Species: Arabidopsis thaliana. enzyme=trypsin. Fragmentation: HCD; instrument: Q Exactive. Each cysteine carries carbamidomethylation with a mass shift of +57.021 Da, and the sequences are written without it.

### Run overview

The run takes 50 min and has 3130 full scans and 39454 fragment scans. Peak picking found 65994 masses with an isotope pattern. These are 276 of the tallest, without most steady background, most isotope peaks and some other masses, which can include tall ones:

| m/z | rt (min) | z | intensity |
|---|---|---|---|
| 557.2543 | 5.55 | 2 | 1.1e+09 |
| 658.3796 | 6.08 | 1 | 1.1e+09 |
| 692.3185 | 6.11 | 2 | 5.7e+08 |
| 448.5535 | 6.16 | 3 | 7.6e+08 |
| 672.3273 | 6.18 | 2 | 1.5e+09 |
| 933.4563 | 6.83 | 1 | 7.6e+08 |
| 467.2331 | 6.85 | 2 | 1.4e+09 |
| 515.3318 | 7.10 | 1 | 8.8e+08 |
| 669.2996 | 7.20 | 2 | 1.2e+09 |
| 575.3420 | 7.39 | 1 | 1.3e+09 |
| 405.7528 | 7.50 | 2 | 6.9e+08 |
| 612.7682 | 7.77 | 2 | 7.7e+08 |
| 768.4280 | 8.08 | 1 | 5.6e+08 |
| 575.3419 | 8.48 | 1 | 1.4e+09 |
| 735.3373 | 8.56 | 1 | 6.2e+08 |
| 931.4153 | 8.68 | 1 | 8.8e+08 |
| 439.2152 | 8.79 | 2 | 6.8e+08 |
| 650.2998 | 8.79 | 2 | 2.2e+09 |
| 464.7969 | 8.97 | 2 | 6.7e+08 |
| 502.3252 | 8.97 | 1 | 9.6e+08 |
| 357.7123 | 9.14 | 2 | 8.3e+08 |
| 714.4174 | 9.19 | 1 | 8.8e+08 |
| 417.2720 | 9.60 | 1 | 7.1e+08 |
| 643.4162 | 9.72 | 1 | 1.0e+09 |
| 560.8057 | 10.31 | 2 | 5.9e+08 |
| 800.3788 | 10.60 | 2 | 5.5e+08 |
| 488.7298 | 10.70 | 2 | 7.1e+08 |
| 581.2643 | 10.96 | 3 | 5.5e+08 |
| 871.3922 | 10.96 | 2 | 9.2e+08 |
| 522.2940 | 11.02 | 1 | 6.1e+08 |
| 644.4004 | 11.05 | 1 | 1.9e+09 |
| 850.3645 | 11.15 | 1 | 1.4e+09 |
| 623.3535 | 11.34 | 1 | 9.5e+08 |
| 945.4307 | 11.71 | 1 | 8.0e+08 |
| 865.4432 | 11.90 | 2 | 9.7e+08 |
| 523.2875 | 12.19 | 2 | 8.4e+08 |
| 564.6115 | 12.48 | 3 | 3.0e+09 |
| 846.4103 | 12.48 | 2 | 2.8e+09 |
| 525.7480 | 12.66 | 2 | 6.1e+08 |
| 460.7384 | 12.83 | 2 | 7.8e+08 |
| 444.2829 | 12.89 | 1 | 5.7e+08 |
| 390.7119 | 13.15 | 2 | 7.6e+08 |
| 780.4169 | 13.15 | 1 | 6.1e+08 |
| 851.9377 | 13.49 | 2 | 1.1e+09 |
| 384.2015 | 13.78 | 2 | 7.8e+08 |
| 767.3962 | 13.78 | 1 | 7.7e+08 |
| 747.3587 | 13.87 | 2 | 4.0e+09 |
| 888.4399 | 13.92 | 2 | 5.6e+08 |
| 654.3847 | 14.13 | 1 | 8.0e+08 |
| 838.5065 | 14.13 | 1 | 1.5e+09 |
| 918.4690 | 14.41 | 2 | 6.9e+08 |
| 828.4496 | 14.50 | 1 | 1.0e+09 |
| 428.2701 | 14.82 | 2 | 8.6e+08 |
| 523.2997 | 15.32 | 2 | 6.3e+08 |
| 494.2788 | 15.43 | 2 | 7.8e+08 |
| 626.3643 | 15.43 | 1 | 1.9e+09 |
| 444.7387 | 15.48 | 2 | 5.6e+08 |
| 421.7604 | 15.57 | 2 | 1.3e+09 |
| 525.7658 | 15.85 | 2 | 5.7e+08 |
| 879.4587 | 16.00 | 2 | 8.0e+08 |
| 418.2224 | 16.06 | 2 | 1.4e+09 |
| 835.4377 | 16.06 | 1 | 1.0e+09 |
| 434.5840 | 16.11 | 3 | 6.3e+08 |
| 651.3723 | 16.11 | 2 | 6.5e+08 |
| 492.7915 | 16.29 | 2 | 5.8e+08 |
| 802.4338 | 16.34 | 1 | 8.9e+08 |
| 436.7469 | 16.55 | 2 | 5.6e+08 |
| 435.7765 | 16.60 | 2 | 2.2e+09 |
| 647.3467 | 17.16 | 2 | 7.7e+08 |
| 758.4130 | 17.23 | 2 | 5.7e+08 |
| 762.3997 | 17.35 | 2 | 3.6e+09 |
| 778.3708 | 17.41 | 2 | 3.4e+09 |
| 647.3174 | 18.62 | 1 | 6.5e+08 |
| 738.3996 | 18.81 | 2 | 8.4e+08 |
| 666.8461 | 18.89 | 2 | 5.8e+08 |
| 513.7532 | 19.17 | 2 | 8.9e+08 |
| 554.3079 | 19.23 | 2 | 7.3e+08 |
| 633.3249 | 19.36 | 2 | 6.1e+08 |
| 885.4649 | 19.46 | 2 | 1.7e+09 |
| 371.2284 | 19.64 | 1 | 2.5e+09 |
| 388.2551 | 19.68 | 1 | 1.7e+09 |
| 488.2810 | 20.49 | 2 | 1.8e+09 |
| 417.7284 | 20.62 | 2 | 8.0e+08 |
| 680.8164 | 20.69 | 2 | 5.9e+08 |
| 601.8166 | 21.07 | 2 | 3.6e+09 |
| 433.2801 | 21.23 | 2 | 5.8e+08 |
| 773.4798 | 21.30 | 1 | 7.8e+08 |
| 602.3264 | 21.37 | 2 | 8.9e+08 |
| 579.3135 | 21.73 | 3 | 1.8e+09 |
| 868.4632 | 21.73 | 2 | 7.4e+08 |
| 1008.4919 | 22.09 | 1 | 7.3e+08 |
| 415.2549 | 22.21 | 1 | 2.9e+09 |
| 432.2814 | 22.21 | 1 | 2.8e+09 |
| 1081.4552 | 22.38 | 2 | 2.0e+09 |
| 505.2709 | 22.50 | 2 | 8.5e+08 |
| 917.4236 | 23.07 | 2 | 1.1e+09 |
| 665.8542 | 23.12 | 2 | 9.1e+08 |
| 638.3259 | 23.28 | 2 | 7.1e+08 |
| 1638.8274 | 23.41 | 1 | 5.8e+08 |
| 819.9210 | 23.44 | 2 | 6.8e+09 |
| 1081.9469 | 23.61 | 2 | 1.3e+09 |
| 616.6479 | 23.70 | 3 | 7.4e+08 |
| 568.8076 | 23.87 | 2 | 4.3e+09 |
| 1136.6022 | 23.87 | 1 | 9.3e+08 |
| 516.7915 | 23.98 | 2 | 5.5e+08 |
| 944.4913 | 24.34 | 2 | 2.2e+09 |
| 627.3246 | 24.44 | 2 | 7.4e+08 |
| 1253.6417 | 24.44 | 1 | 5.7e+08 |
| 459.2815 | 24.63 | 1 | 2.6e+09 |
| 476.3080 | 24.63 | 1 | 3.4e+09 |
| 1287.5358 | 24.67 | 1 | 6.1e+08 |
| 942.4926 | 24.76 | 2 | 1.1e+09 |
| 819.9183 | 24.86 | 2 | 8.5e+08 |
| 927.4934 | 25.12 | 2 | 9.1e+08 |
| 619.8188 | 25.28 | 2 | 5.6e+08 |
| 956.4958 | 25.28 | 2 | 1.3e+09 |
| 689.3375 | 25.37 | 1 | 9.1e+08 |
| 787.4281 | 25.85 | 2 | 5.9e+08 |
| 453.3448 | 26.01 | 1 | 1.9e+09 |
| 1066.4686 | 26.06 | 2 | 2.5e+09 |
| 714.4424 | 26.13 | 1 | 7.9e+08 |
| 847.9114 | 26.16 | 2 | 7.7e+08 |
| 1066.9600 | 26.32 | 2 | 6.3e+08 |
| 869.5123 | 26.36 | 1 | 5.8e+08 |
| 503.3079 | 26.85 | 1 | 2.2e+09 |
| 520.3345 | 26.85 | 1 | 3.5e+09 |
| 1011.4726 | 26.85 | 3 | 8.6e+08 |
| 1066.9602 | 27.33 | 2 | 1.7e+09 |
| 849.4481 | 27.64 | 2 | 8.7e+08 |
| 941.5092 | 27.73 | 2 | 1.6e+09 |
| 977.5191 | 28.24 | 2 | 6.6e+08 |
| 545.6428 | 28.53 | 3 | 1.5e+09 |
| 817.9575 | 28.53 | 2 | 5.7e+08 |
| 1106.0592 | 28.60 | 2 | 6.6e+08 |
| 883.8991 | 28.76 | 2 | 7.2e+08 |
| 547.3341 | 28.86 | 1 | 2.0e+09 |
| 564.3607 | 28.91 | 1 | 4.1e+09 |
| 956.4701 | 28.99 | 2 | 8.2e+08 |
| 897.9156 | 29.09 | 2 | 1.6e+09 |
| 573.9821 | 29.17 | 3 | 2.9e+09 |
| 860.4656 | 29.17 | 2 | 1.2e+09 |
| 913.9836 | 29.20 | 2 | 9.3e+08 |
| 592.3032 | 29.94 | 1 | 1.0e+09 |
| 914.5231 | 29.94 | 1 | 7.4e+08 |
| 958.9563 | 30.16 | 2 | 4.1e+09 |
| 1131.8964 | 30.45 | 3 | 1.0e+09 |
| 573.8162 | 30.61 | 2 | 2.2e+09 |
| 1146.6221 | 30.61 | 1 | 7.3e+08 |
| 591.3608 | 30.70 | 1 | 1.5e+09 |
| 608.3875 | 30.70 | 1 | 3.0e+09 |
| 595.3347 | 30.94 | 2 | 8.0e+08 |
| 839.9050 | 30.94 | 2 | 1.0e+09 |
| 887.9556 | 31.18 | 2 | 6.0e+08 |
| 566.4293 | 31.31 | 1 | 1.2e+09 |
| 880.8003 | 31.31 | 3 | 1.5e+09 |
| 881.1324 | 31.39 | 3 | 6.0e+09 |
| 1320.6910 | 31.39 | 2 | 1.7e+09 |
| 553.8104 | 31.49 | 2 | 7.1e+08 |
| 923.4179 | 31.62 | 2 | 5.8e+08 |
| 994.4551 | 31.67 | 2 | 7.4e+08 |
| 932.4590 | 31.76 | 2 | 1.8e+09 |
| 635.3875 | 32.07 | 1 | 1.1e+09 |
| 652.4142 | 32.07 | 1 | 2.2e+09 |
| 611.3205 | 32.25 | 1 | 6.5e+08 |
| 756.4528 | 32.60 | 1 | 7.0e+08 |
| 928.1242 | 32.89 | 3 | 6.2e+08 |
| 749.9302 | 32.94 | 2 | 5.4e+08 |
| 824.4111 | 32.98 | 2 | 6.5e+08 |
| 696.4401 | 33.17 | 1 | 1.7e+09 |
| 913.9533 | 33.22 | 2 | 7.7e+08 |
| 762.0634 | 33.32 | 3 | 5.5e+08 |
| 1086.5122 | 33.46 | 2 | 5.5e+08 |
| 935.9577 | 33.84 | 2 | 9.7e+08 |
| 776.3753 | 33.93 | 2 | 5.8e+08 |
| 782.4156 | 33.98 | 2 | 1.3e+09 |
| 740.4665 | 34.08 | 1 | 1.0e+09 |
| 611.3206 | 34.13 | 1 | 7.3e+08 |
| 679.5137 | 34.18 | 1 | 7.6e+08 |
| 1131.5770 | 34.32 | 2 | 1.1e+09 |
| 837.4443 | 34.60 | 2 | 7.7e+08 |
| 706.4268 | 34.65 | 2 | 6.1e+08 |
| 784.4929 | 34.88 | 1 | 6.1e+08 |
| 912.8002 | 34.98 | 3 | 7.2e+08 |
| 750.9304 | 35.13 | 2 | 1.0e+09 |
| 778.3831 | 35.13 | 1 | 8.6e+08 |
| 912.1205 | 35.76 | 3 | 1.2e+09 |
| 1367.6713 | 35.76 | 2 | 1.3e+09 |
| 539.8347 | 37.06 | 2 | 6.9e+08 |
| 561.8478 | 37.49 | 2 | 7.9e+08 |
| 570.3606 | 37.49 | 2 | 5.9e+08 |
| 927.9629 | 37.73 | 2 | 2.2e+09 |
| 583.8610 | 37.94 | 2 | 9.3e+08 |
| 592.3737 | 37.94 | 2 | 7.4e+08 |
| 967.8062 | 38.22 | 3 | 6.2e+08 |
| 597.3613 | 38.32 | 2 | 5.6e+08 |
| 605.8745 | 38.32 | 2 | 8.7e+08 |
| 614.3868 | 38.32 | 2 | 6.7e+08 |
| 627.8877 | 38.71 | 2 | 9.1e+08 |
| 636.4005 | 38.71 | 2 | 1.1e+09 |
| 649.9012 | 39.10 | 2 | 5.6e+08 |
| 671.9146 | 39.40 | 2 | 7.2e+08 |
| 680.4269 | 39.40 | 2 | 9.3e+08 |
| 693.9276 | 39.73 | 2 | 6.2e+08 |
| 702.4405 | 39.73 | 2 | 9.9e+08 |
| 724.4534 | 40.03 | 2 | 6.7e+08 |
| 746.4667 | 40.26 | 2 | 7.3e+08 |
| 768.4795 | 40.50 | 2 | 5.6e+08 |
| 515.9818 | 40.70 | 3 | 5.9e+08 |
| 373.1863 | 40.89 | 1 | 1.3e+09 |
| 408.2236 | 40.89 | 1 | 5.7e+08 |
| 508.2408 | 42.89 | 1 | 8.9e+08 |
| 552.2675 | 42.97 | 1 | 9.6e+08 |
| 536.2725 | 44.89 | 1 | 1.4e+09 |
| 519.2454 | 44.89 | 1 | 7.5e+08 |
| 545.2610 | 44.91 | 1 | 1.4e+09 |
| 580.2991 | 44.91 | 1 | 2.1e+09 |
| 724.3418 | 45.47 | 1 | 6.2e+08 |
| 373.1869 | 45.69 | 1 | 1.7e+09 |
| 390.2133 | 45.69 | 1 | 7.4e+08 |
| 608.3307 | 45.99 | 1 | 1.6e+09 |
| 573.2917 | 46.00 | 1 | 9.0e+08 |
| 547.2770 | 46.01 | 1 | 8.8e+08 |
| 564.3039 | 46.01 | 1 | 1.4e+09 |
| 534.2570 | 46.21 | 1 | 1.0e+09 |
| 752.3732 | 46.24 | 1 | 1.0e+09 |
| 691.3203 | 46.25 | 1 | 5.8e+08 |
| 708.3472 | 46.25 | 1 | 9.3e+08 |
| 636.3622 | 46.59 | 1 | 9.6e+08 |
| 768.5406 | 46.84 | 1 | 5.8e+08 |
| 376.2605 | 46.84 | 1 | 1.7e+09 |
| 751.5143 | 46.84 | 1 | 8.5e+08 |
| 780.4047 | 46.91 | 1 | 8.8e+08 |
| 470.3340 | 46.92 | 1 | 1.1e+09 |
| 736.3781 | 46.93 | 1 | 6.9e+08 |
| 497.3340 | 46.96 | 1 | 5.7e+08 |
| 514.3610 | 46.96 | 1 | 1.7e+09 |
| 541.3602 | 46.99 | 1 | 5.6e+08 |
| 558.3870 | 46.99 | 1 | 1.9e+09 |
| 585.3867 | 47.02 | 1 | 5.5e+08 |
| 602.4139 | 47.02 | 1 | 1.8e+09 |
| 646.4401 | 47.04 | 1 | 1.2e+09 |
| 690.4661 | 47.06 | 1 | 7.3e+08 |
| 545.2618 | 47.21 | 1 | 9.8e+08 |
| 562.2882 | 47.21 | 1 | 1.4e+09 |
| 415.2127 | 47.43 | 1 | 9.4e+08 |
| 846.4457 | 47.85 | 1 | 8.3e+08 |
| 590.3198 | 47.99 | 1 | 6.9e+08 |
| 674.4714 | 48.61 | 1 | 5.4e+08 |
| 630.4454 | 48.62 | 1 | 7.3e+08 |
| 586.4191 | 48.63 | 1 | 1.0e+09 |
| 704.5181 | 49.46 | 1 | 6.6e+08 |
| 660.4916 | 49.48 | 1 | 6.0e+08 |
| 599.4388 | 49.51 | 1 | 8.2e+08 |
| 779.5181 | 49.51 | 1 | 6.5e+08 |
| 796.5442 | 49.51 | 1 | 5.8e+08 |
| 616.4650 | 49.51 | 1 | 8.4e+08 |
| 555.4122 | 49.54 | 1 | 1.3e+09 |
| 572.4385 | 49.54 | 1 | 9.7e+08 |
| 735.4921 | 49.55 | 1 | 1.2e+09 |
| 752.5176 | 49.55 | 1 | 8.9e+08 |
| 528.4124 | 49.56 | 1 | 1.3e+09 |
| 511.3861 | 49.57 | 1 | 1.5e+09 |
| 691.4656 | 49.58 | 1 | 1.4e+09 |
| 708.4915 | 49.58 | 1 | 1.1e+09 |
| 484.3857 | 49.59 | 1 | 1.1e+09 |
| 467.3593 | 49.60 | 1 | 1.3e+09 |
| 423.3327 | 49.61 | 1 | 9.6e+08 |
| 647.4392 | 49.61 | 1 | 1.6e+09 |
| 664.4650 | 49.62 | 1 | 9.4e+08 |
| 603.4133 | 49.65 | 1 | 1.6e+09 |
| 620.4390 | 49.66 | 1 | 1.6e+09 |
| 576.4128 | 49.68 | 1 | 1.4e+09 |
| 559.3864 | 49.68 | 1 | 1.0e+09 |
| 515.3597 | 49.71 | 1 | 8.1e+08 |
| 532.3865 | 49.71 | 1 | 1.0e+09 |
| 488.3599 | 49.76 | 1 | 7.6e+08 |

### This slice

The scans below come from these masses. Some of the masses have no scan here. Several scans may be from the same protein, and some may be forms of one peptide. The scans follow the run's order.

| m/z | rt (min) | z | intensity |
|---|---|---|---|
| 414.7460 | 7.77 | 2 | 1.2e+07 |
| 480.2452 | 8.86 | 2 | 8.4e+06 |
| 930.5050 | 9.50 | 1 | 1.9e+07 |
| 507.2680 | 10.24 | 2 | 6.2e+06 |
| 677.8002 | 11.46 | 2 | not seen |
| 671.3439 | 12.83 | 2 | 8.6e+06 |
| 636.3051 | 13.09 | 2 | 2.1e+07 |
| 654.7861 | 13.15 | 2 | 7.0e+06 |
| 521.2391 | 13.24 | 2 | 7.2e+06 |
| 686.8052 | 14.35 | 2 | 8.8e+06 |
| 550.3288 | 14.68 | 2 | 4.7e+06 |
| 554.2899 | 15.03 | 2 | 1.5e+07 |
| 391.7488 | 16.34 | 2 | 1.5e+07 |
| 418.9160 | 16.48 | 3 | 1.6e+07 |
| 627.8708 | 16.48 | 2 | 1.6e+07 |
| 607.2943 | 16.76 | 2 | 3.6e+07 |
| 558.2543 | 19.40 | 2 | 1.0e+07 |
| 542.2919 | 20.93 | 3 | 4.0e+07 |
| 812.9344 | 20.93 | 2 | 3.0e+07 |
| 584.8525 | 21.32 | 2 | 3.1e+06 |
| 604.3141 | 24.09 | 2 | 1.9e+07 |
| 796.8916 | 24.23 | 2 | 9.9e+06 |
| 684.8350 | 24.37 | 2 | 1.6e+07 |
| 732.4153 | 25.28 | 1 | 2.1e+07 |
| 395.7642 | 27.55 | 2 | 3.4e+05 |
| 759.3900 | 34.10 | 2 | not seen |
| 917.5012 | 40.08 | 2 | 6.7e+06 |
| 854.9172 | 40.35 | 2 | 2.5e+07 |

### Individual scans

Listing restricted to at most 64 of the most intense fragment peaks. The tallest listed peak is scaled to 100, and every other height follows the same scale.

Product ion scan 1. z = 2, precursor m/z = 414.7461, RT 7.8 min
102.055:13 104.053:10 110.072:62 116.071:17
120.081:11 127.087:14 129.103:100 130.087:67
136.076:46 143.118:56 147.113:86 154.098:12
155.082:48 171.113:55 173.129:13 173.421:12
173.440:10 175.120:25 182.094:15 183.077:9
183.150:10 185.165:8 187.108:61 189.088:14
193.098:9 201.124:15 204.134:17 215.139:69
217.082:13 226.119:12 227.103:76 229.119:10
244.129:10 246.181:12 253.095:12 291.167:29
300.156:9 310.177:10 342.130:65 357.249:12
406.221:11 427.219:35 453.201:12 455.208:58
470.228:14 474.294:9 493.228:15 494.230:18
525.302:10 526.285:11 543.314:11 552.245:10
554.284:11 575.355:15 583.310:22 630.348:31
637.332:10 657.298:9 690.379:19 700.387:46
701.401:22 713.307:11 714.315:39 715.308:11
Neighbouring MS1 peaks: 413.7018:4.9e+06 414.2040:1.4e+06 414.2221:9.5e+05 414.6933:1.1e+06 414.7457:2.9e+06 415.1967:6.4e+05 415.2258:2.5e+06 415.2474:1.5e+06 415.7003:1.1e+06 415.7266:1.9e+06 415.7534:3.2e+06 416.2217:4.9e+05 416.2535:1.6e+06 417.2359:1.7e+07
Candidate: none found

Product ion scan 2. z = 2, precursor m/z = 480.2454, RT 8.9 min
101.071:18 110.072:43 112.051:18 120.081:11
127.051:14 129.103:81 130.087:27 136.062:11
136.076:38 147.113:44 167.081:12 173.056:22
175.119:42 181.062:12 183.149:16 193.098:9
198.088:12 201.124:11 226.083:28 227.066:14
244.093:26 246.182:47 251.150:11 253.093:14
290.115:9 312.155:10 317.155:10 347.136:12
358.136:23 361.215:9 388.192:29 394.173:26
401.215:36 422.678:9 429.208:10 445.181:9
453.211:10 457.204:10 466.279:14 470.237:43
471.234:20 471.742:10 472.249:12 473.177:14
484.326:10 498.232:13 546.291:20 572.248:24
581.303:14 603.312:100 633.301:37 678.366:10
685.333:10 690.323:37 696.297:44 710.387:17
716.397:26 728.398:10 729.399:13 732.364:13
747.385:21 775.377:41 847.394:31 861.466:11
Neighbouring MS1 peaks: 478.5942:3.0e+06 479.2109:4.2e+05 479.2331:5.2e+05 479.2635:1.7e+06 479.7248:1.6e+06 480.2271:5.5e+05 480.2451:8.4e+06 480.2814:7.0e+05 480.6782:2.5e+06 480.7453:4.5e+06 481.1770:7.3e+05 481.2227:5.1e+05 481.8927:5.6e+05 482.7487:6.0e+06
Candidate: QDIGGQDVK - 99%
Ions assigned: y6 603.312 | y1-H2O 129.103 | y2 246.182 | b7-H2O 696.297 | y1 147.113 | b2-H2O 226.083 | y1-NH3 130.087 | y7 716.397 | b2 244.093 | internal-GGQD 358.136 | y5 546.291 | a1 101.071 | b2-NH3 227.066 | b5-H2O 453.211

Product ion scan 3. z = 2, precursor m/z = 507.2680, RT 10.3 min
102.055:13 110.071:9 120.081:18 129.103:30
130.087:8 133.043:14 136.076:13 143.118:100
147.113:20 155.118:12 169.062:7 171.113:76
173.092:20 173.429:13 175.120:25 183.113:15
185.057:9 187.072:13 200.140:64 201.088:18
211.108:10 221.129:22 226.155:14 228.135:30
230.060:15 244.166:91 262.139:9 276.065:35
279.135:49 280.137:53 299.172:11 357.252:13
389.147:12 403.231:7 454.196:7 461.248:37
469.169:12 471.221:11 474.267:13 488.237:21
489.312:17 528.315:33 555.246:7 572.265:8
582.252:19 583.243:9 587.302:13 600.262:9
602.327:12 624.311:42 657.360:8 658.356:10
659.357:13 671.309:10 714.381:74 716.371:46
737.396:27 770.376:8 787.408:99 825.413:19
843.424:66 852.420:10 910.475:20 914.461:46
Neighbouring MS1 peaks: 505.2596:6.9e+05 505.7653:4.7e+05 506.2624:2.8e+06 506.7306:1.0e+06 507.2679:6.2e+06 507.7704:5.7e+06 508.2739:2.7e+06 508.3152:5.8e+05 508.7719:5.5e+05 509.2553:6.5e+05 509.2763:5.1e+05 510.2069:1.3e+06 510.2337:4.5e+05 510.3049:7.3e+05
Candidate: VAEGEGNLPK - 99%
Ions assigned: a2 143.118 | y2 244.166 | b2 171.113 | y7 714.381 | y8 843.424 | y9 914.461 | y5 528.315 | y1-H2O 129.103 | y1 147.113 | y8-H2O 825.413 | y2-H2O 226.155 | y3 357.252 | Imm-E 102.055 | y1-NH3 130.087 | y6 657.360 | b8 770.376

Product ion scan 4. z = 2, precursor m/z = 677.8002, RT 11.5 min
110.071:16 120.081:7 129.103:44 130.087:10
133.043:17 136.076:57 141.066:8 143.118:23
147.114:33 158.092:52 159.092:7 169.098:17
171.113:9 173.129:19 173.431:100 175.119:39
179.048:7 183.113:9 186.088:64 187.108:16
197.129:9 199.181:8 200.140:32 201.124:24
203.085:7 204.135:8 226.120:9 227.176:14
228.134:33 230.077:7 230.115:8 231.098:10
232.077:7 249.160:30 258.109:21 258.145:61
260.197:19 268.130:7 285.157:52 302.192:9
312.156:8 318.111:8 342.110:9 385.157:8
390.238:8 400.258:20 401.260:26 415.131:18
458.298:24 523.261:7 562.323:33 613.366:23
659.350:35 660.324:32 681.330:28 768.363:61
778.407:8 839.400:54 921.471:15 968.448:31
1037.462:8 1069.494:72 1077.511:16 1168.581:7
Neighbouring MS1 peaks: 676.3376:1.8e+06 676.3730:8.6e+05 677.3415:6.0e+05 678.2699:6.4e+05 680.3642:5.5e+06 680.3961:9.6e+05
Candidate: no peptide assigned

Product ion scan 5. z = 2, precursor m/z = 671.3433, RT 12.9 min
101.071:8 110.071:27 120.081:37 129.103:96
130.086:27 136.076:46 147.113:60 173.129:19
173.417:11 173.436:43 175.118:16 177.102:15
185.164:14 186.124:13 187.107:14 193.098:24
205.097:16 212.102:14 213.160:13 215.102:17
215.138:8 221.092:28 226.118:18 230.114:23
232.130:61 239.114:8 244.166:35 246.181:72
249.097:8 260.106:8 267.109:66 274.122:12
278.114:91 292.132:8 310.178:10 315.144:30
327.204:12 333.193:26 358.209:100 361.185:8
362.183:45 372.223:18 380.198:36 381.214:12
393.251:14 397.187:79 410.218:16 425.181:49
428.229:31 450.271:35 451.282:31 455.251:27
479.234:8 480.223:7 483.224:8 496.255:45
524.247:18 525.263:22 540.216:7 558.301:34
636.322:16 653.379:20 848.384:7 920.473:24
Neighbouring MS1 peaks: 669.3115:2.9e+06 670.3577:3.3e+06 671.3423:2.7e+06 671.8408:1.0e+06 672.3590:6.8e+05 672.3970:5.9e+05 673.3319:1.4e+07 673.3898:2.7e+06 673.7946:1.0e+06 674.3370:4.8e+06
Candidate: KTAAEDTMLAYK - 30% or KTAAEDTMIAYK - 30%
Ions assigned for the leading candidate: y1-H2O 129.103 | y1 147.113 | Imm-Y 136.076 | y1-NH3 130.086 | b4 372.223 | y3 381.214 | y2 310.178 | b8 848.384

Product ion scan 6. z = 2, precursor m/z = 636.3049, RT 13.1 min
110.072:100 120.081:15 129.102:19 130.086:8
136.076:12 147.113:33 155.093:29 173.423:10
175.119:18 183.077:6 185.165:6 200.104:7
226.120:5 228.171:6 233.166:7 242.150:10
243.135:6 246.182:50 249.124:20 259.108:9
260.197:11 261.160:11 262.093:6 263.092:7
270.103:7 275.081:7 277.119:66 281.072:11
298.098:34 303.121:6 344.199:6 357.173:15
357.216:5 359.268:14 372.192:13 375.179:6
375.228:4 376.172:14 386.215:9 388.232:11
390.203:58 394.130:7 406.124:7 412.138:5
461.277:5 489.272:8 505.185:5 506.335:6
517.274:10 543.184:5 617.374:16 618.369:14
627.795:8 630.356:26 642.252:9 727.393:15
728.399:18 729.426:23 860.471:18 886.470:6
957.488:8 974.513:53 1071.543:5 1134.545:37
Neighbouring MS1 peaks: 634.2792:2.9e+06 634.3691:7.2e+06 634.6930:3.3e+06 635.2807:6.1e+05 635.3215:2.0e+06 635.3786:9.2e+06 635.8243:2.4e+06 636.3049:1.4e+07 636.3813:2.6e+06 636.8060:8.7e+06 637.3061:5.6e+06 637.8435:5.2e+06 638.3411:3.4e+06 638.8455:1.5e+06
Candidate: HCNMVLENVR - 99%
Ions assigned: Imm-H 110.072 | y8 974.513 | y9 1134.545 | b2 298.098 | y5 630.356 | y6 729.426 | y1 175.119 | y7 860.471 | y3 388.232 | y4 517.274 | b5 642.252 | parent-NH3^2 627.795 | y8-NH3 957.488 | b3-H2O 394.130 | a2 270.103 | internal-CNM 406.124 | internal-MVL 344.199 | b4 543.184 | b3 412.138

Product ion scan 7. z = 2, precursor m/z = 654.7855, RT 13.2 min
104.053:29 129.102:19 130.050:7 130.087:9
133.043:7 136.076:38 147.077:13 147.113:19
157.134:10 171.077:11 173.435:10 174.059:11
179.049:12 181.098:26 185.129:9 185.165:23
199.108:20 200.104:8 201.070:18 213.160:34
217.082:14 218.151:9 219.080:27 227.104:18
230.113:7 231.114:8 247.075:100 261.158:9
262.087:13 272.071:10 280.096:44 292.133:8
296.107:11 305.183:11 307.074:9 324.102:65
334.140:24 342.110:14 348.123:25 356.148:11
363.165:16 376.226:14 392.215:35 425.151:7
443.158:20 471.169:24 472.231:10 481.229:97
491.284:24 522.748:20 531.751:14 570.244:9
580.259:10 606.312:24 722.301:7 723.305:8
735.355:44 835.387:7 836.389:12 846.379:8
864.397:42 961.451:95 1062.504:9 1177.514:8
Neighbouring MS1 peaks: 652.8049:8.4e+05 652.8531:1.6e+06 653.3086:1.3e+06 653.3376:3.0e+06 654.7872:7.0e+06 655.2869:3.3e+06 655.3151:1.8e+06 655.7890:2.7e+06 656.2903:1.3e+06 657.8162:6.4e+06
Candidate: MDTPEEDVSSAK - 99%
Ions assigned: b2 247.075 | y9^2 481.229 | y9 961.451 | y7 735.355 | y8 864.397 | y4 392.215 | Imm-M 104.053 | a2 219.080 | internal-TP-H2O 181.098 | b3 348.123 | y5 491.284 | y6 606.312 | internal-TP 199.108 | y10-H2O^2 522.748 | y1 147.113 | y1-H2O 129.102 | internal-PE 227.104 | y10^2 531.751 | internal-DT 217.082 | internal-PEE 356.148 | y3 305.183 | y11-H2O^2 580.259 | y1-NH3 130.087 | y10 1062.504 | y2 218.151 | internal-PEEDV 570.244 | y8-H2O 846.379

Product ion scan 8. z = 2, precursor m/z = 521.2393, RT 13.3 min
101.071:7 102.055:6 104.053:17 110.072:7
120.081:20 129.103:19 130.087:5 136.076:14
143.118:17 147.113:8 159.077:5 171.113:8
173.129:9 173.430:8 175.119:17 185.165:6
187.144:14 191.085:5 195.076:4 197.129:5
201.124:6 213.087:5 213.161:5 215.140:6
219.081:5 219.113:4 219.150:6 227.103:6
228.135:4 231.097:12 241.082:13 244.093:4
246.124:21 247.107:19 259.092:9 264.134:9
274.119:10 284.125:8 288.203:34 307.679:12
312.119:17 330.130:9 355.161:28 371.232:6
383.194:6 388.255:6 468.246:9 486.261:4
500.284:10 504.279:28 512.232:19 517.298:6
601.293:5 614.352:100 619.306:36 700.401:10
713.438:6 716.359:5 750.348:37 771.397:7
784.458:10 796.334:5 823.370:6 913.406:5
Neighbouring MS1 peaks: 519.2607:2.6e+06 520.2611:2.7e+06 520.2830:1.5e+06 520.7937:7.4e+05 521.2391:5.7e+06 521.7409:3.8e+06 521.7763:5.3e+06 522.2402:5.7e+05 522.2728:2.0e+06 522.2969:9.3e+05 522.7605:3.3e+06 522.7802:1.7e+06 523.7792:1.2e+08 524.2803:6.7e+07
Candidate: QYMDSEIR - 99%
Ions assigned: y6 750.348 | y5 619.306 | y2 288.203 | y4 504.279 | parent-H2O^2 512.232 | Imm-M 104.053 | y1 175.119 | Imm-Y 136.076 | b2-H2O 274.119 | a2 264.134 | a1 101.071 | Imm-E 102.055 | y5-H2O 601.293 | y7 913.406

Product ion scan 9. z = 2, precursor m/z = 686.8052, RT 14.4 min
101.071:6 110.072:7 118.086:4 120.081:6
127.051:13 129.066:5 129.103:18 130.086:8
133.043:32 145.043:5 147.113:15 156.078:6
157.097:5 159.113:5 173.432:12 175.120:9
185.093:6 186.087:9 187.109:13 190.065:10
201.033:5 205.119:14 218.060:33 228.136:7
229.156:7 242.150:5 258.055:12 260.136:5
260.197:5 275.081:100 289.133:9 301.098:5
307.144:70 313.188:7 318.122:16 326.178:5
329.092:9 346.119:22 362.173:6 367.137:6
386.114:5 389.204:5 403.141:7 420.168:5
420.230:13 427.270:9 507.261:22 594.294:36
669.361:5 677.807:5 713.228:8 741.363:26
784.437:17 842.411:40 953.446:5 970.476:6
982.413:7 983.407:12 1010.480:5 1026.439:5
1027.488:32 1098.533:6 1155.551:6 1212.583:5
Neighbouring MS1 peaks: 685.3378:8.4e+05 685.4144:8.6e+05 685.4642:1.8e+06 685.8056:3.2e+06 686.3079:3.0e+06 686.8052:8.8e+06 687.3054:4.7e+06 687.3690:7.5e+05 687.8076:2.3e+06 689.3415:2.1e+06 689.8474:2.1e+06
Candidate: CGGAGQTFSSICK - 99%
Ions assigned: b3 275.081 | y2 307.144 | y7 842.411 | y5 594.294 | b2 218.060 | y9 1027.488 | a1 133.043 | y6 741.363 | y4 507.261 | b4 346.119 | y1-H2O 129.103 | a4 318.122 | y1 147.113 | y3 420.230 | a2 190.065 | y2-H2O 289.133 | internal-GQ 186.087 | y1-NH3 130.086 | b5 403.141 | Imm-F 120.081 | Imm-Q 101.071 | y10 1098.533 | y11 1155.551 | y8 970.476 | parent-H2O^2 677.807 | internal-GA 129.066 | y8-NH3 953.446 | y12 1212.583

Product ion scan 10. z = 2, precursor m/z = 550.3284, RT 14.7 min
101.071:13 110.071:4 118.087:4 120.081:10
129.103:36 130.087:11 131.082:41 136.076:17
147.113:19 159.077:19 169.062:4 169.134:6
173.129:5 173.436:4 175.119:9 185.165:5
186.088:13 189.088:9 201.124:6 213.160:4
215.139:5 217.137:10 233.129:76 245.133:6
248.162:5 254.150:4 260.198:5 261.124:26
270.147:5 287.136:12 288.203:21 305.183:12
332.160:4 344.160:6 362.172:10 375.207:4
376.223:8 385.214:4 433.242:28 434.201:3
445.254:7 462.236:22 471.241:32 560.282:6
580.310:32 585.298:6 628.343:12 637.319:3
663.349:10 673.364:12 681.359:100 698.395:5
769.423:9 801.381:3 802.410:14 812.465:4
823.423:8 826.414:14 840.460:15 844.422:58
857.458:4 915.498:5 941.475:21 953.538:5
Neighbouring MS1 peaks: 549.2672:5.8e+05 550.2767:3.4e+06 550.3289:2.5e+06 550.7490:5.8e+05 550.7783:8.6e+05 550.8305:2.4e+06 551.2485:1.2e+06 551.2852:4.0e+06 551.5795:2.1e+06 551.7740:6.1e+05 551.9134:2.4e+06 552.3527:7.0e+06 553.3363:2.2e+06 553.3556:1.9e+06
Candidate: RVEAEIAALK - 75% or EGERILAALK - 5%
Ions assigned for the leading candidate: b6-NH3 681.359 | y1-H2O 129.103 | y1 147.113 | b8 840.460 | y1-NH3 130.087 | b7 769.423 | b8-NH3 823.423 | b5 585.298 | b6 698.395 | b9 953.538 | y2 260.198 | b3 385.214 | a8 812.465

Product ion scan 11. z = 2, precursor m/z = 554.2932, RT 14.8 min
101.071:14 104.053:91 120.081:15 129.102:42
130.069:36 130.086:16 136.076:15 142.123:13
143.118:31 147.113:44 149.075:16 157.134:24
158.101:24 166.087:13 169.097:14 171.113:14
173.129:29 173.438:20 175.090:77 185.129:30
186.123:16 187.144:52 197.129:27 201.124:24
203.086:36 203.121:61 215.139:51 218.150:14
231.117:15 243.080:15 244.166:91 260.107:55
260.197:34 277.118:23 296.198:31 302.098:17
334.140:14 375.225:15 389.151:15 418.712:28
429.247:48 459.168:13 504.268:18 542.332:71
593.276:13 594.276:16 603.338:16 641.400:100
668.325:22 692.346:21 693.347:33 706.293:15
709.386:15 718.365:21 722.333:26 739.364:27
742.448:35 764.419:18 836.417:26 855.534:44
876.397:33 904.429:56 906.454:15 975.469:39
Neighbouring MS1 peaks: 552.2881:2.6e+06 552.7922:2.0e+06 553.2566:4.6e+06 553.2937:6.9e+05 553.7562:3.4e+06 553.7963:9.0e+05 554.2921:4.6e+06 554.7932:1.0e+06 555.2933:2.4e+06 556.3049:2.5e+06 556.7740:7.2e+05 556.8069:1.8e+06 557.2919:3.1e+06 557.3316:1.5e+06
Candidate: LASPAFSEASK - 90%
Ions assigned: a3 244.166 | y1 147.113 | y1-H2O 129.102 | b2 185.129 | y8^2 418.712 | y7 739.364 | y7-NH3 722.333 | y8 836.417 | a2 157.134 | y6 668.325 | y1-NH3 130.086 | Imm-F 120.081

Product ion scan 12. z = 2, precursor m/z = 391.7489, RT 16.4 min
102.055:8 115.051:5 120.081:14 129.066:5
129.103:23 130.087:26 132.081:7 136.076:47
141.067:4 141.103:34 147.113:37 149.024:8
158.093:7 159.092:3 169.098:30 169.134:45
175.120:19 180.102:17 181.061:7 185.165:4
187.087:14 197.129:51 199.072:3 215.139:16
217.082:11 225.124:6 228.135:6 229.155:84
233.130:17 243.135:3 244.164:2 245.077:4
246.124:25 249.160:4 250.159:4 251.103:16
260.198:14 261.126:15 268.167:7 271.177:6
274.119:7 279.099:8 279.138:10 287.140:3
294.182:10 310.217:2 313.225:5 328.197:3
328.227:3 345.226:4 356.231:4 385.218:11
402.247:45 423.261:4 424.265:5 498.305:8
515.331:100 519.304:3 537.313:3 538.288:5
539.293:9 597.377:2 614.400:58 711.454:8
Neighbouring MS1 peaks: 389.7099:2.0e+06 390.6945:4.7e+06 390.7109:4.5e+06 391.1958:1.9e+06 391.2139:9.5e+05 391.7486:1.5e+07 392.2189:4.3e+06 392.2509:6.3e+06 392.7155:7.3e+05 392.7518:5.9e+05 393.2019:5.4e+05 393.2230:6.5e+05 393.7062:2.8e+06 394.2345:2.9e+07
Candidate: APVLGGLR - 99%
Ions assigned: y5 515.331 | y6 614.400 | y4 402.247 | a2 141.103 | b2 169.098 | y1 175.120 | y4-NH3 385.218 | y7 711.454 | y5-NH3 498.305 | y1-NH3 158.093 | b3 268.167 | internal-LGG 228.135 | y2-NH3 271.177 | y3 345.226 | b3-H2O 250.159 | y7^2 356.231 | y3-NH3 328.197 | y6-NH3 597.377

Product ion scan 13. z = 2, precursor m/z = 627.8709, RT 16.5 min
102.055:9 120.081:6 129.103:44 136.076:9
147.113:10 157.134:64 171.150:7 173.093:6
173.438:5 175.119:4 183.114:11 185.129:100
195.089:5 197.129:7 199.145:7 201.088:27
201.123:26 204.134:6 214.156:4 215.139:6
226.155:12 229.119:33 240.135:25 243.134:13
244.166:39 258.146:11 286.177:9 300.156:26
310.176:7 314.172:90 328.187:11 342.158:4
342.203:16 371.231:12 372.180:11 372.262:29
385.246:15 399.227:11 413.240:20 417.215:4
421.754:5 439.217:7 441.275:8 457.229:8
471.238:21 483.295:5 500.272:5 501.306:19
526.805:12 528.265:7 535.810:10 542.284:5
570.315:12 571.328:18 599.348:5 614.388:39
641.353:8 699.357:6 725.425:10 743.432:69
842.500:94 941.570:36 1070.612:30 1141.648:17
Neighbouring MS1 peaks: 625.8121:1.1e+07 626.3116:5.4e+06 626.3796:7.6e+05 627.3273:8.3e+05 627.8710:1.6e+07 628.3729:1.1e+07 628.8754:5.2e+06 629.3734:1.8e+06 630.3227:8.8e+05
Candidate: IAEVVELEKPK - 99%
Ions assigned: b2 185.129 | y7 842.500 | b3 314.172 | y6 743.432 | a2 157.134 | y1-H2O 129.103 | y2 244.166 | y5 614.388 | y8 941.570 | internal-EV 229.119 | y9 1070.612 | y3 372.262 | internal-AE 201.088 | internal-EV-CO 201.123 | internal-AEV 300.156 | internal-EK-H2O 240.135 | b4 413.240 | y4 501.306 | y10^2 571.328 | y10 1141.648 | internal-VEL 342.203 | a4 385.246 | internal-EL 243.134 | y2-H2O 226.155 | y9-H2O^2 526.805 | internal-LEK 371.231 | internal-EVV 328.187 | internal-EK 258.146 | internal-AEVV 399.227 | internal-ELE 372.180 | y6-H2O 725.425 | y1 147.113 | y9^2 535.810 | Imm-E 102.055 | a3 286.177 | b6 641.353 | internal-EVVE 457.229 | internal-VVEL 441.275 | internal-EVV-H2O 310.176 | internal-VV-CO 171.150 | internal-VV 199.145 | internal-AE-CO 173.093 | internal-EL-CO 215.139 | internal-ELEK 500.272 | y7^2 421.754 | y4-H2O 483.295

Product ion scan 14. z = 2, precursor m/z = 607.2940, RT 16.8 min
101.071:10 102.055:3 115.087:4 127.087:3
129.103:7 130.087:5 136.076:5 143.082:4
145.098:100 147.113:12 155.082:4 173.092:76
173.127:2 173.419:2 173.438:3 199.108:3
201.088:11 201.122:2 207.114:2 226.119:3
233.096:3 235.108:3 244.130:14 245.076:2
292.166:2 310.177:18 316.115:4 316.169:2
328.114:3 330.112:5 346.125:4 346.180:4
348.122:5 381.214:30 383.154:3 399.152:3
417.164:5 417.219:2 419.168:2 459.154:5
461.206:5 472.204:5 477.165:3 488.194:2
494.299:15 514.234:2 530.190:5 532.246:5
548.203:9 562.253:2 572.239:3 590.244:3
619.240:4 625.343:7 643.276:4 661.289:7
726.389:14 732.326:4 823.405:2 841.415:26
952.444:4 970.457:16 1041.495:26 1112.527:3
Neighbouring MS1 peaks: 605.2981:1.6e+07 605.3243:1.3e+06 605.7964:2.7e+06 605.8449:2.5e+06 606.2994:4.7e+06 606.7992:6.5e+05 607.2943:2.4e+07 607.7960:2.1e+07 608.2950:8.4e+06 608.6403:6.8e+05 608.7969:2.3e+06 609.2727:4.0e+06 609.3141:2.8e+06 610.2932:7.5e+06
Candidate: TAAEDTMLAYK - 50% or TAAEDTMIAYK - 50%
Ions assigned for the leading candidate: a2 145.098 | b2 173.092 | y3 381.214 | y9 1041.495 | y7 841.415 | y2 310.177 | y8 970.457 | y4 494.299 | y6 726.389 | b3 244.130 | y1 147.113 | internal-AE 201.088 | y5 625.343 | y1-H2O 129.103 | internal-DTM 348.122 | internal-DTML 461.206 | internal-AEDT 417.164 | Imm-Y 136.076 | y1-NH3 130.087 | internal-DTM-H2O 330.112 | y8-H2O 952.444 | internal-AA-CO 115.087 | b2-H2O 155.082 | internal-AA 143.082 | internal-TML 346.180 | internal-EDT 346.125 | internal-AED 316.115 | internal-EDTM 477.165 | internal-AY 235.108 | b3-H2O 226.119 | internal-EDT-H2O 328.114 | internal-TM 233.096 | y10 1112.527 | Imm-E 102.055 | internal-AY-CO 207.114 | internal-MLA 316.169 | internal-TMLA 417.219 | y2-H2O 292.166 | internal-ED 245.076 | y7-H2O 823.405

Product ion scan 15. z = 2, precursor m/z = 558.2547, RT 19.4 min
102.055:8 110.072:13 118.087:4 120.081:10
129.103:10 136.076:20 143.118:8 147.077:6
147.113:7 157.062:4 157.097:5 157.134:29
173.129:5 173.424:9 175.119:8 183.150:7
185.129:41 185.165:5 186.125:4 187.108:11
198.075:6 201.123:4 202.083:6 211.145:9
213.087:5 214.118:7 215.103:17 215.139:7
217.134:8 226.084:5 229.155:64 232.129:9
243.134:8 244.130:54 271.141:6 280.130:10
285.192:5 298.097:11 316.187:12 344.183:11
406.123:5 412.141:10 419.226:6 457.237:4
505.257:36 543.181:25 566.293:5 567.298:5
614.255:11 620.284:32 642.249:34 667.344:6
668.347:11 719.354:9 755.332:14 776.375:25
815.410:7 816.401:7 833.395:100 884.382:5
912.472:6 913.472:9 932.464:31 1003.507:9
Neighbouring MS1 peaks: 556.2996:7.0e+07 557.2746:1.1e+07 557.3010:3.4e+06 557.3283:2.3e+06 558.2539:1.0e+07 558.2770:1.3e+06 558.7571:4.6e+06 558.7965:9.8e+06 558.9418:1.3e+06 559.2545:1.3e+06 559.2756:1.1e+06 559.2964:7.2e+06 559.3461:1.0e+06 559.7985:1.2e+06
Relative to scan 6, the neutral mass is about 156.10 Da lighter. Shared peaks include scan 6's b2, b3, b4 and b5. Shifted by that mass: scan 6's y3 to 232.129 (y2 here).
Candidate: HCNMVLENV - 99%
Ions assigned: b5 642.249 | b4 543.181 | y2-NH3 215.103 | b6 755.332 | Imm-H 110.072 | b2 298.097 | a5 614.255 | b3 412.141 | y2 232.129 | Imm-E 102.055 | y2-H2O 214.118 | b7 884.382 | y1 118.087

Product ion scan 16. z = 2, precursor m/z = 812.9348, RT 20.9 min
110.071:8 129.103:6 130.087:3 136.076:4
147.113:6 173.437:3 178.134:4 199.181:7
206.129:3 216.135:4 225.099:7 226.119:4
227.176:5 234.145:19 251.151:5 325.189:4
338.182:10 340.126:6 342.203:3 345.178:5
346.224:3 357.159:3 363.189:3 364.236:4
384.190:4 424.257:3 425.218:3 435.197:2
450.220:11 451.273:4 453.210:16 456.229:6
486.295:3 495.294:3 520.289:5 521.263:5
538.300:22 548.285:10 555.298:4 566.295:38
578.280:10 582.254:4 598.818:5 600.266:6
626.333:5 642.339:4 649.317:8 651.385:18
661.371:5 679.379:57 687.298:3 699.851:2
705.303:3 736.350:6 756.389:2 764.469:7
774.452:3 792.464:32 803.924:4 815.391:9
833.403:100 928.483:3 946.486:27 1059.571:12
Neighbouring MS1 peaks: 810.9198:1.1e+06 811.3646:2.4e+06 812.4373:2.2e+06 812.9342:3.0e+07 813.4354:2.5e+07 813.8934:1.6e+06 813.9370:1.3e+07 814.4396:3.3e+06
Candidate: LLDSHLIPSAGASESK - 99%
Ions assigned: y9 833.403 | b6 679.379 | b5 566.295 | b7 792.464 | y10 946.486 | a5 538.300 | y2 234.145 | a6 651.385 | internal-LDSH 453.210 | y11 1059.571 | y4 450.220 | internal-SHL 338.182 | b5-H2O 548.285 | y6 578.280 | y9-H2O 815.391 | Imm-H 110.071 | y7 649.317 | a2 199.181 | internal-SH 225.099 | a7 764.469 | y1 147.113 | y1-H2O 129.103 | internal-DSH 340.126 | y8 736.350 | internal-HL 251.151 | y12^2 598.818 | b6-H2O 661.371 | b2 227.176 | y5 521.263 | y3-H2O 345.178 | y2-H2O 216.135 | y13^2 642.339 | internal-HLI 364.236 | parent-H2O^2 803.924 | internal-PSAGA 384.190 | b3 342.203 | y1-NH3 130.087 | b7-H2O 774.452 | y10-H2O 928.483 | y3 363.189 | y14^2 699.851 | y15^2 756.389

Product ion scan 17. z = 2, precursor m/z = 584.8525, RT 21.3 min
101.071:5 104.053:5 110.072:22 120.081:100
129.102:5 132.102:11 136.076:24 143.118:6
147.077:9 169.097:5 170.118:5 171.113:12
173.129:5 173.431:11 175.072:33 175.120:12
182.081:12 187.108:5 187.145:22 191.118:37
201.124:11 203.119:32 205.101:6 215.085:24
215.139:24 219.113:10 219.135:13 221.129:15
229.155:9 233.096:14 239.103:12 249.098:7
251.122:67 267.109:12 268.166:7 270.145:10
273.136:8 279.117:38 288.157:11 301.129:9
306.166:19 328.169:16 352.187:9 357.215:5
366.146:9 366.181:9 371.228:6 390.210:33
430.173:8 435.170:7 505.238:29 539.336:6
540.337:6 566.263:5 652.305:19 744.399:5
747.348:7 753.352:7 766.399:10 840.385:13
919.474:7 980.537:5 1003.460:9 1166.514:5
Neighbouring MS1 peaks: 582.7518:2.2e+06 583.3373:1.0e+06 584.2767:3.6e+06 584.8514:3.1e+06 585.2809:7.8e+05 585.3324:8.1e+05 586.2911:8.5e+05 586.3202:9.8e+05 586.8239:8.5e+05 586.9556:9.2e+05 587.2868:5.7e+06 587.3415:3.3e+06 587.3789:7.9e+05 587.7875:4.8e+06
Candidate: VAVTVDAPAVVK - 60%
Ions assigned: b2 171.113 | y2-NH3 229.155 | b4 371.228 | a2 143.118 | y1-H2O 129.102

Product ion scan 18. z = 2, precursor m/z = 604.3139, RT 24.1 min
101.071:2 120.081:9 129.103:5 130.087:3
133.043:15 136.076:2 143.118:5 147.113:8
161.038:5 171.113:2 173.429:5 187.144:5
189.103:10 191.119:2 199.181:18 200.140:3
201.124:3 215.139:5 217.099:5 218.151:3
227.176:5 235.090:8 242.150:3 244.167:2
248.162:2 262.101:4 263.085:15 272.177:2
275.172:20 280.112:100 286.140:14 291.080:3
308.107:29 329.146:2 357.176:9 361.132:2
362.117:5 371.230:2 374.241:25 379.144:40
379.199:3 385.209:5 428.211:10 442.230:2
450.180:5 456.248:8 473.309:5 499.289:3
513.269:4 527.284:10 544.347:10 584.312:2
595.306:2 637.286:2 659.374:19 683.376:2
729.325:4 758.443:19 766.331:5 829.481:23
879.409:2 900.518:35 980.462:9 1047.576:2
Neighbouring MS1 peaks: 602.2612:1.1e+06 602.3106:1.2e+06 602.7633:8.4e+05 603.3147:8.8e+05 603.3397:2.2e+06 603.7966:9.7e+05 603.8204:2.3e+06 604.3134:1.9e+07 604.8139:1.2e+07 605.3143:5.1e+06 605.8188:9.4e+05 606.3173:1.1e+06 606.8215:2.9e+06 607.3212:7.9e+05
Candidate: CFAAVDAVVGAK - 99%
Ions assigned: a2 280.112 | b3 379.144 | y10 900.518 | b2 308.107 | y4 374.241 | y9 829.481 | y3 275.172 | y7 659.374 | y8 758.443 | a1 133.043 | internal-AVD 286.140 | y6 544.347 | Imm-F 120.081 | internal-AAVD 357.176 | y1 147.113 | y5 473.309 | b4 450.180 | internal-VDAV 385.209 | internal-AV-CO 143.118 | y1-H2O 129.103 | y2 218.151 | internal-AAV 242.150 | y1-NH3 130.087 | y2-NH3 201.124 | y2-H2O 200.140 | internal-AV 171.113 | parent-H2O^2 595.306 | y11 1047.576 | b3-H2O 361.132

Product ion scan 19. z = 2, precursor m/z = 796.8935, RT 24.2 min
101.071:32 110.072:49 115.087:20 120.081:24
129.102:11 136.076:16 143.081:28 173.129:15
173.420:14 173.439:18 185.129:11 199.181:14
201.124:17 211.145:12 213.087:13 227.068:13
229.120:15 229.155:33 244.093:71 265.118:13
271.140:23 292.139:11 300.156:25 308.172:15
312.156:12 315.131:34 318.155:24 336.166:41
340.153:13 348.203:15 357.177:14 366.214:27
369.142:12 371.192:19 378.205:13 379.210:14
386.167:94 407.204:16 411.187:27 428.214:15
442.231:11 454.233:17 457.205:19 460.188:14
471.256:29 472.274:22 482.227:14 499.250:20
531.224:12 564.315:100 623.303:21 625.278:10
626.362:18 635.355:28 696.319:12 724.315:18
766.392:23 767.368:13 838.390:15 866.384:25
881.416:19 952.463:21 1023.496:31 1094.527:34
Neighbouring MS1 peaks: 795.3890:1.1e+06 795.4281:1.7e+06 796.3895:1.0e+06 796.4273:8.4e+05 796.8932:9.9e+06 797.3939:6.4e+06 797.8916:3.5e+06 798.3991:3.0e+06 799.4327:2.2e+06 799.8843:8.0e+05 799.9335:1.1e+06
Candidate: AAQDIAAADMAPTHPI - 99%
Ions assigned: y5 564.315 | b4 386.167 | internal-QD 244.093 | Imm-H 110.072 | internal-PTH 336.166 | internal-AQD 315.131 | y11 1094.527 | y2 229.155 | Imm-Q 101.071 | y10 1023.496 | a5 471.256 | b2 143.081 | y6 635.355 | y3 366.214 | internal-DIA 300.156 | internal-PTH-H2O 318.155 | y7 766.392 | b3 271.140 | y9 952.463 | b5 499.250 | a2 115.087 | internal-DIAA 371.192 | y8 881.416 | internal-DI-CO 201.124 | internal-APTH 407.204 | internal-AQDI 428.214 | y3-H2O 348.203 | internal-DI 229.120 | internal-QDI 357.177 | b5-NH3 482.227 | b4-NH3 369.142 | y2-H2O 211.145 | internal-IA 185.129

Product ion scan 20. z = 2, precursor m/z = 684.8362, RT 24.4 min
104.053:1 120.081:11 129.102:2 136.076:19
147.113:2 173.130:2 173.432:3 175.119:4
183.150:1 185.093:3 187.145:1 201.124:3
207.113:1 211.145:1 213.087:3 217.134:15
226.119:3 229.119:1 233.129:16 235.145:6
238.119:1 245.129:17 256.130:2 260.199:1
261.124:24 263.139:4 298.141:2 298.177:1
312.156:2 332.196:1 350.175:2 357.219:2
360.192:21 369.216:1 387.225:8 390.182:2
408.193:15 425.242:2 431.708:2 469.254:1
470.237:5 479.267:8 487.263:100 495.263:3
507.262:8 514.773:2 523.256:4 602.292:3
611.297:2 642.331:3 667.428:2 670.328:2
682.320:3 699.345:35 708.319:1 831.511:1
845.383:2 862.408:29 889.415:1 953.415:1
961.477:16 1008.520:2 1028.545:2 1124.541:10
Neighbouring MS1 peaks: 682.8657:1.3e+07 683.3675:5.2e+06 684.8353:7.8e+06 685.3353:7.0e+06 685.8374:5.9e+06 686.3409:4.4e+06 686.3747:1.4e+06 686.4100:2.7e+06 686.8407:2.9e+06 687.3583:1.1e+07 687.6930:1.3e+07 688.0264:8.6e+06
Candidate: FPYVYPDPQSR - 99%
Ions assigned: y4 487.263 | y6 699.345 | y7 862.408 | internal-PY 261.124 | internal-PYV 360.192 | Imm-Y 136.076 | b2 245.129 | y8 961.477 | internal-PY-CO 233.129 | b3 408.193 | a2 217.134 | Imm-F 120.081 | y9 1124.541 | a4 479.267 | b4 507.262 | internal-YV-CO 235.145 | y4-NH3 470.237 | internal-YV 263.139 | internal-PYVY 523.256 | y1 175.119 | a5 642.331 | internal-PQ 226.119 | internal-PD-CO 185.093 | y5 602.292 | internal-PD 213.087 | y6-NH3 682.320 | y7^2 431.708 | y6^2 350.175 | b3-H2O 390.182 | y10^2 611.297 | b5 670.328 | y7-NH3 845.383 | y4-H2O 469.254

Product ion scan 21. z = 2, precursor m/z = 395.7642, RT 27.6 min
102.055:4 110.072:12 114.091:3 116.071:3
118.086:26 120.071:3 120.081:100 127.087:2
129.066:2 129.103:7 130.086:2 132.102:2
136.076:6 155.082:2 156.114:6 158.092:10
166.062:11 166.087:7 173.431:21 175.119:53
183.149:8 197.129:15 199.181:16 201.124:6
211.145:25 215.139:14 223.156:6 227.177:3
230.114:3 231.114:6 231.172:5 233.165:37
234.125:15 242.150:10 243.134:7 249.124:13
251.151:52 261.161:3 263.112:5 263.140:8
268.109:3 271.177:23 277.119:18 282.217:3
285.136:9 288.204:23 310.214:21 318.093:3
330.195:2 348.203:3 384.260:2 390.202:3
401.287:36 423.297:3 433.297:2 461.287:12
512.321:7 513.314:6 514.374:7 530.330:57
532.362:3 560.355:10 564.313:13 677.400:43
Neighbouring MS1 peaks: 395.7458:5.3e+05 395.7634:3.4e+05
Candidate: LHPLVIV - 95%
Ions assigned: b2 251.151 | y1 118.086 | Imm-H 110.072 | b4 461.287 | b5 560.355 | a2 223.156 | y2 231.172 | a5 532.362 | b3 348.203 | b3-H2O 330.195

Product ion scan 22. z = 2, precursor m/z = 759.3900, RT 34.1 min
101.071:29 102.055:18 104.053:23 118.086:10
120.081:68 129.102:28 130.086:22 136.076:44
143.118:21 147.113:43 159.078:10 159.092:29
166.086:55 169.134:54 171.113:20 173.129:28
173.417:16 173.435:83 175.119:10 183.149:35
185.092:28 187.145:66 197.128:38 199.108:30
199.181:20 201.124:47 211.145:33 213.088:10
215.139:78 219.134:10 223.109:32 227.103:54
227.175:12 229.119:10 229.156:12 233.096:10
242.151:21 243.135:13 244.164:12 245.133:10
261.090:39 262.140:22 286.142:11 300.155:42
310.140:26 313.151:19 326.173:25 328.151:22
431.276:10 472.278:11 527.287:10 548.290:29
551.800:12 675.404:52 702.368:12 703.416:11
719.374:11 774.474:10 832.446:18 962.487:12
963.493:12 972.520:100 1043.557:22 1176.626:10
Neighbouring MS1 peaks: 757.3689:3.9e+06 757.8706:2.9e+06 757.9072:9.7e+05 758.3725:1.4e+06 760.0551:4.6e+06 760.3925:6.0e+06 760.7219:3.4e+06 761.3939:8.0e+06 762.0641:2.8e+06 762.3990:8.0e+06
Candidate: TLMEAPLVDMEIR - 75%
Ions assigned: y8 972.520 | b2 215.139 | a2 187.145 | b2-H2O 197.128 | y4 548.290 | Imm-M 104.053 | y9 1043.557 | Imm-E 102.055 | y1 175.119

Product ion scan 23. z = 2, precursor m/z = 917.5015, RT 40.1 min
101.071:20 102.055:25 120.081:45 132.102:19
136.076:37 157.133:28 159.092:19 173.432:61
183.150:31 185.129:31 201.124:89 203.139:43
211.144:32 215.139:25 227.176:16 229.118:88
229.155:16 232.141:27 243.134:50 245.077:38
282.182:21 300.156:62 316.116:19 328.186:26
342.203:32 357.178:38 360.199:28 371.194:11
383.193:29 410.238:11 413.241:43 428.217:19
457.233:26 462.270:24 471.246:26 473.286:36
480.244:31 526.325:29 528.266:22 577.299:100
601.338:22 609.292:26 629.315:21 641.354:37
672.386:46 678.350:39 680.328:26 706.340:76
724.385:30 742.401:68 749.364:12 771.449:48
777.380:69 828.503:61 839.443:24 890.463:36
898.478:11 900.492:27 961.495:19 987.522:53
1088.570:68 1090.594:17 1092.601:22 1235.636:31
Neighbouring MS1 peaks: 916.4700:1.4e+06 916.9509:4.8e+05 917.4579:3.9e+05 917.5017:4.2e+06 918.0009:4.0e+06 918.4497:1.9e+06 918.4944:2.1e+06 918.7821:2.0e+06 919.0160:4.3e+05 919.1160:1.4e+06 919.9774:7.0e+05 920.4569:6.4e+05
Candidate: LGELLDTPPPGLDEAIAI - 99%
Ions assigned: b7 742.401 | b3 300.156 | y2 203.139 | b4 413.241 | b6 641.354 | y2-H2O 185.129 | b7-H2O 724.385 | b5 526.325 | Imm-E 102.055 | b8 839.443 | y11 1092.601 | y1 132.102 | b11 1090.594

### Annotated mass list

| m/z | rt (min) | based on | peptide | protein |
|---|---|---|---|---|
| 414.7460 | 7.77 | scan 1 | unlabelled | - |
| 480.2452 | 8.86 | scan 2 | QDIGGQDVK | GFA2 |
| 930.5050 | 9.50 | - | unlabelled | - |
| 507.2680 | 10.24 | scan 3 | VAEGEGNLPK | glucose-6-phosphate 1-epimerase (Q9FJY6) |
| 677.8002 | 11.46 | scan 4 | unlabelled | - |
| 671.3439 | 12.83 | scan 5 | KTAAEDTMLAYK (only a guess) | GRF6 (or a close relative), if the peptide is right |
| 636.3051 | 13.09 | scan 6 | HCNMVLENVR | snRNP core protein D2 (A0A5S9XN75) |
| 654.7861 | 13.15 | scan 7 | MDTPEEDVSSAK | VSR3 (or a close relative) |
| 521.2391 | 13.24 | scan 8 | QYMDSEIR | VSR3 (or a close relative) |
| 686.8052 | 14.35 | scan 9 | CGGAGQTFSSICK | GFA2 |
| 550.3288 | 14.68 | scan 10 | RVEAEIAALK (uncertain) | CAS, if the peptide is right |
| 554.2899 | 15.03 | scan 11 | LASPAFSEASK | CAS |
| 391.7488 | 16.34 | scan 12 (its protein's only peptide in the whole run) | APVLGGLR | At5g18550 (rests on one peptide) |
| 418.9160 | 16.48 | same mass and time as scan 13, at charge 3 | IAEVVELEKPK | HISN6A |
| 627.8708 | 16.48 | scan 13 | IAEVVELEKPK | HISN6A |
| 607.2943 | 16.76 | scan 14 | TAAEDTMLAYK (I or L uncertain) | GRF6 (or a close relative) |
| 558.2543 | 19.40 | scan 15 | HCNMVLENV | snRNP core protein D2 (A0A5S9XN75) |
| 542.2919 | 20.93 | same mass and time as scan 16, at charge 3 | LLDSHLIPSAGASESK | GRF6 |
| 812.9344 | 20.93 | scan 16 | LLDSHLIPSAGASESK | GRF6 |
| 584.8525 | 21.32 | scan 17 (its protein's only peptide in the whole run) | VAVTVDAPAVVK (uncertain) | URH2, if the peptide is right (rests on one peptide) |
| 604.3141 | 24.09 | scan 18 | CFAAVDAVVGAK | GSTU13 |
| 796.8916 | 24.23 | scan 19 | AAQDIAAADMAPTHPI | GRF6 |
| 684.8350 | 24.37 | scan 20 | FPYVYPDPQSR | HISN6A |
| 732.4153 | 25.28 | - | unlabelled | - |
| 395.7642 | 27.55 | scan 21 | LHPLVIV | CSN6A |
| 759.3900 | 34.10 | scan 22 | TLMEAPLVDMEIR (uncertain) | GET3B, if the peptide is right |
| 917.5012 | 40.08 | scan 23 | LGELLDTPPPGLDEAIAI | GET3B |
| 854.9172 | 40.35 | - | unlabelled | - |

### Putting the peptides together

- Scans 2 and 9: 2 peptides of Chaperone protein dnaJ GFA2, mitochondrial (GFA2, Q8GWW8). These scans cover residues 204-212 and 280-292 of its 456 residues.
- Scans 6 and 15: 2 peptides of snRNP core protein D2 (C24_LOCUS16545, A0A5S9XN75). These scans cover residues 772-781 of its 824 residues.
- Scans 7 and 8: 2 peptides of Vacuolar-sorting receptor 3 (VSR3, O80977). These scans cover residues 133-144 and 597-604 of its 628 residues. Each could also come from a close relative.
- Scans 13 and 20: 2 peptides of Histidinol-phosphate aminotransferase 1, chloroplastic (HISN6A, B9DHD3). These scans cover residues 116-126 and 204-214 of its 417 residues.
- Scans 14, 16 and 19: 3 peptides of 14-3-3-like protein G-BOX factor 14 lambda (GRF6, P48349). These scans cover residues 109-124 and 149-175 of its 248 residues. 1 of the peptides could also come from a close relative. Scan 5 may belong here too.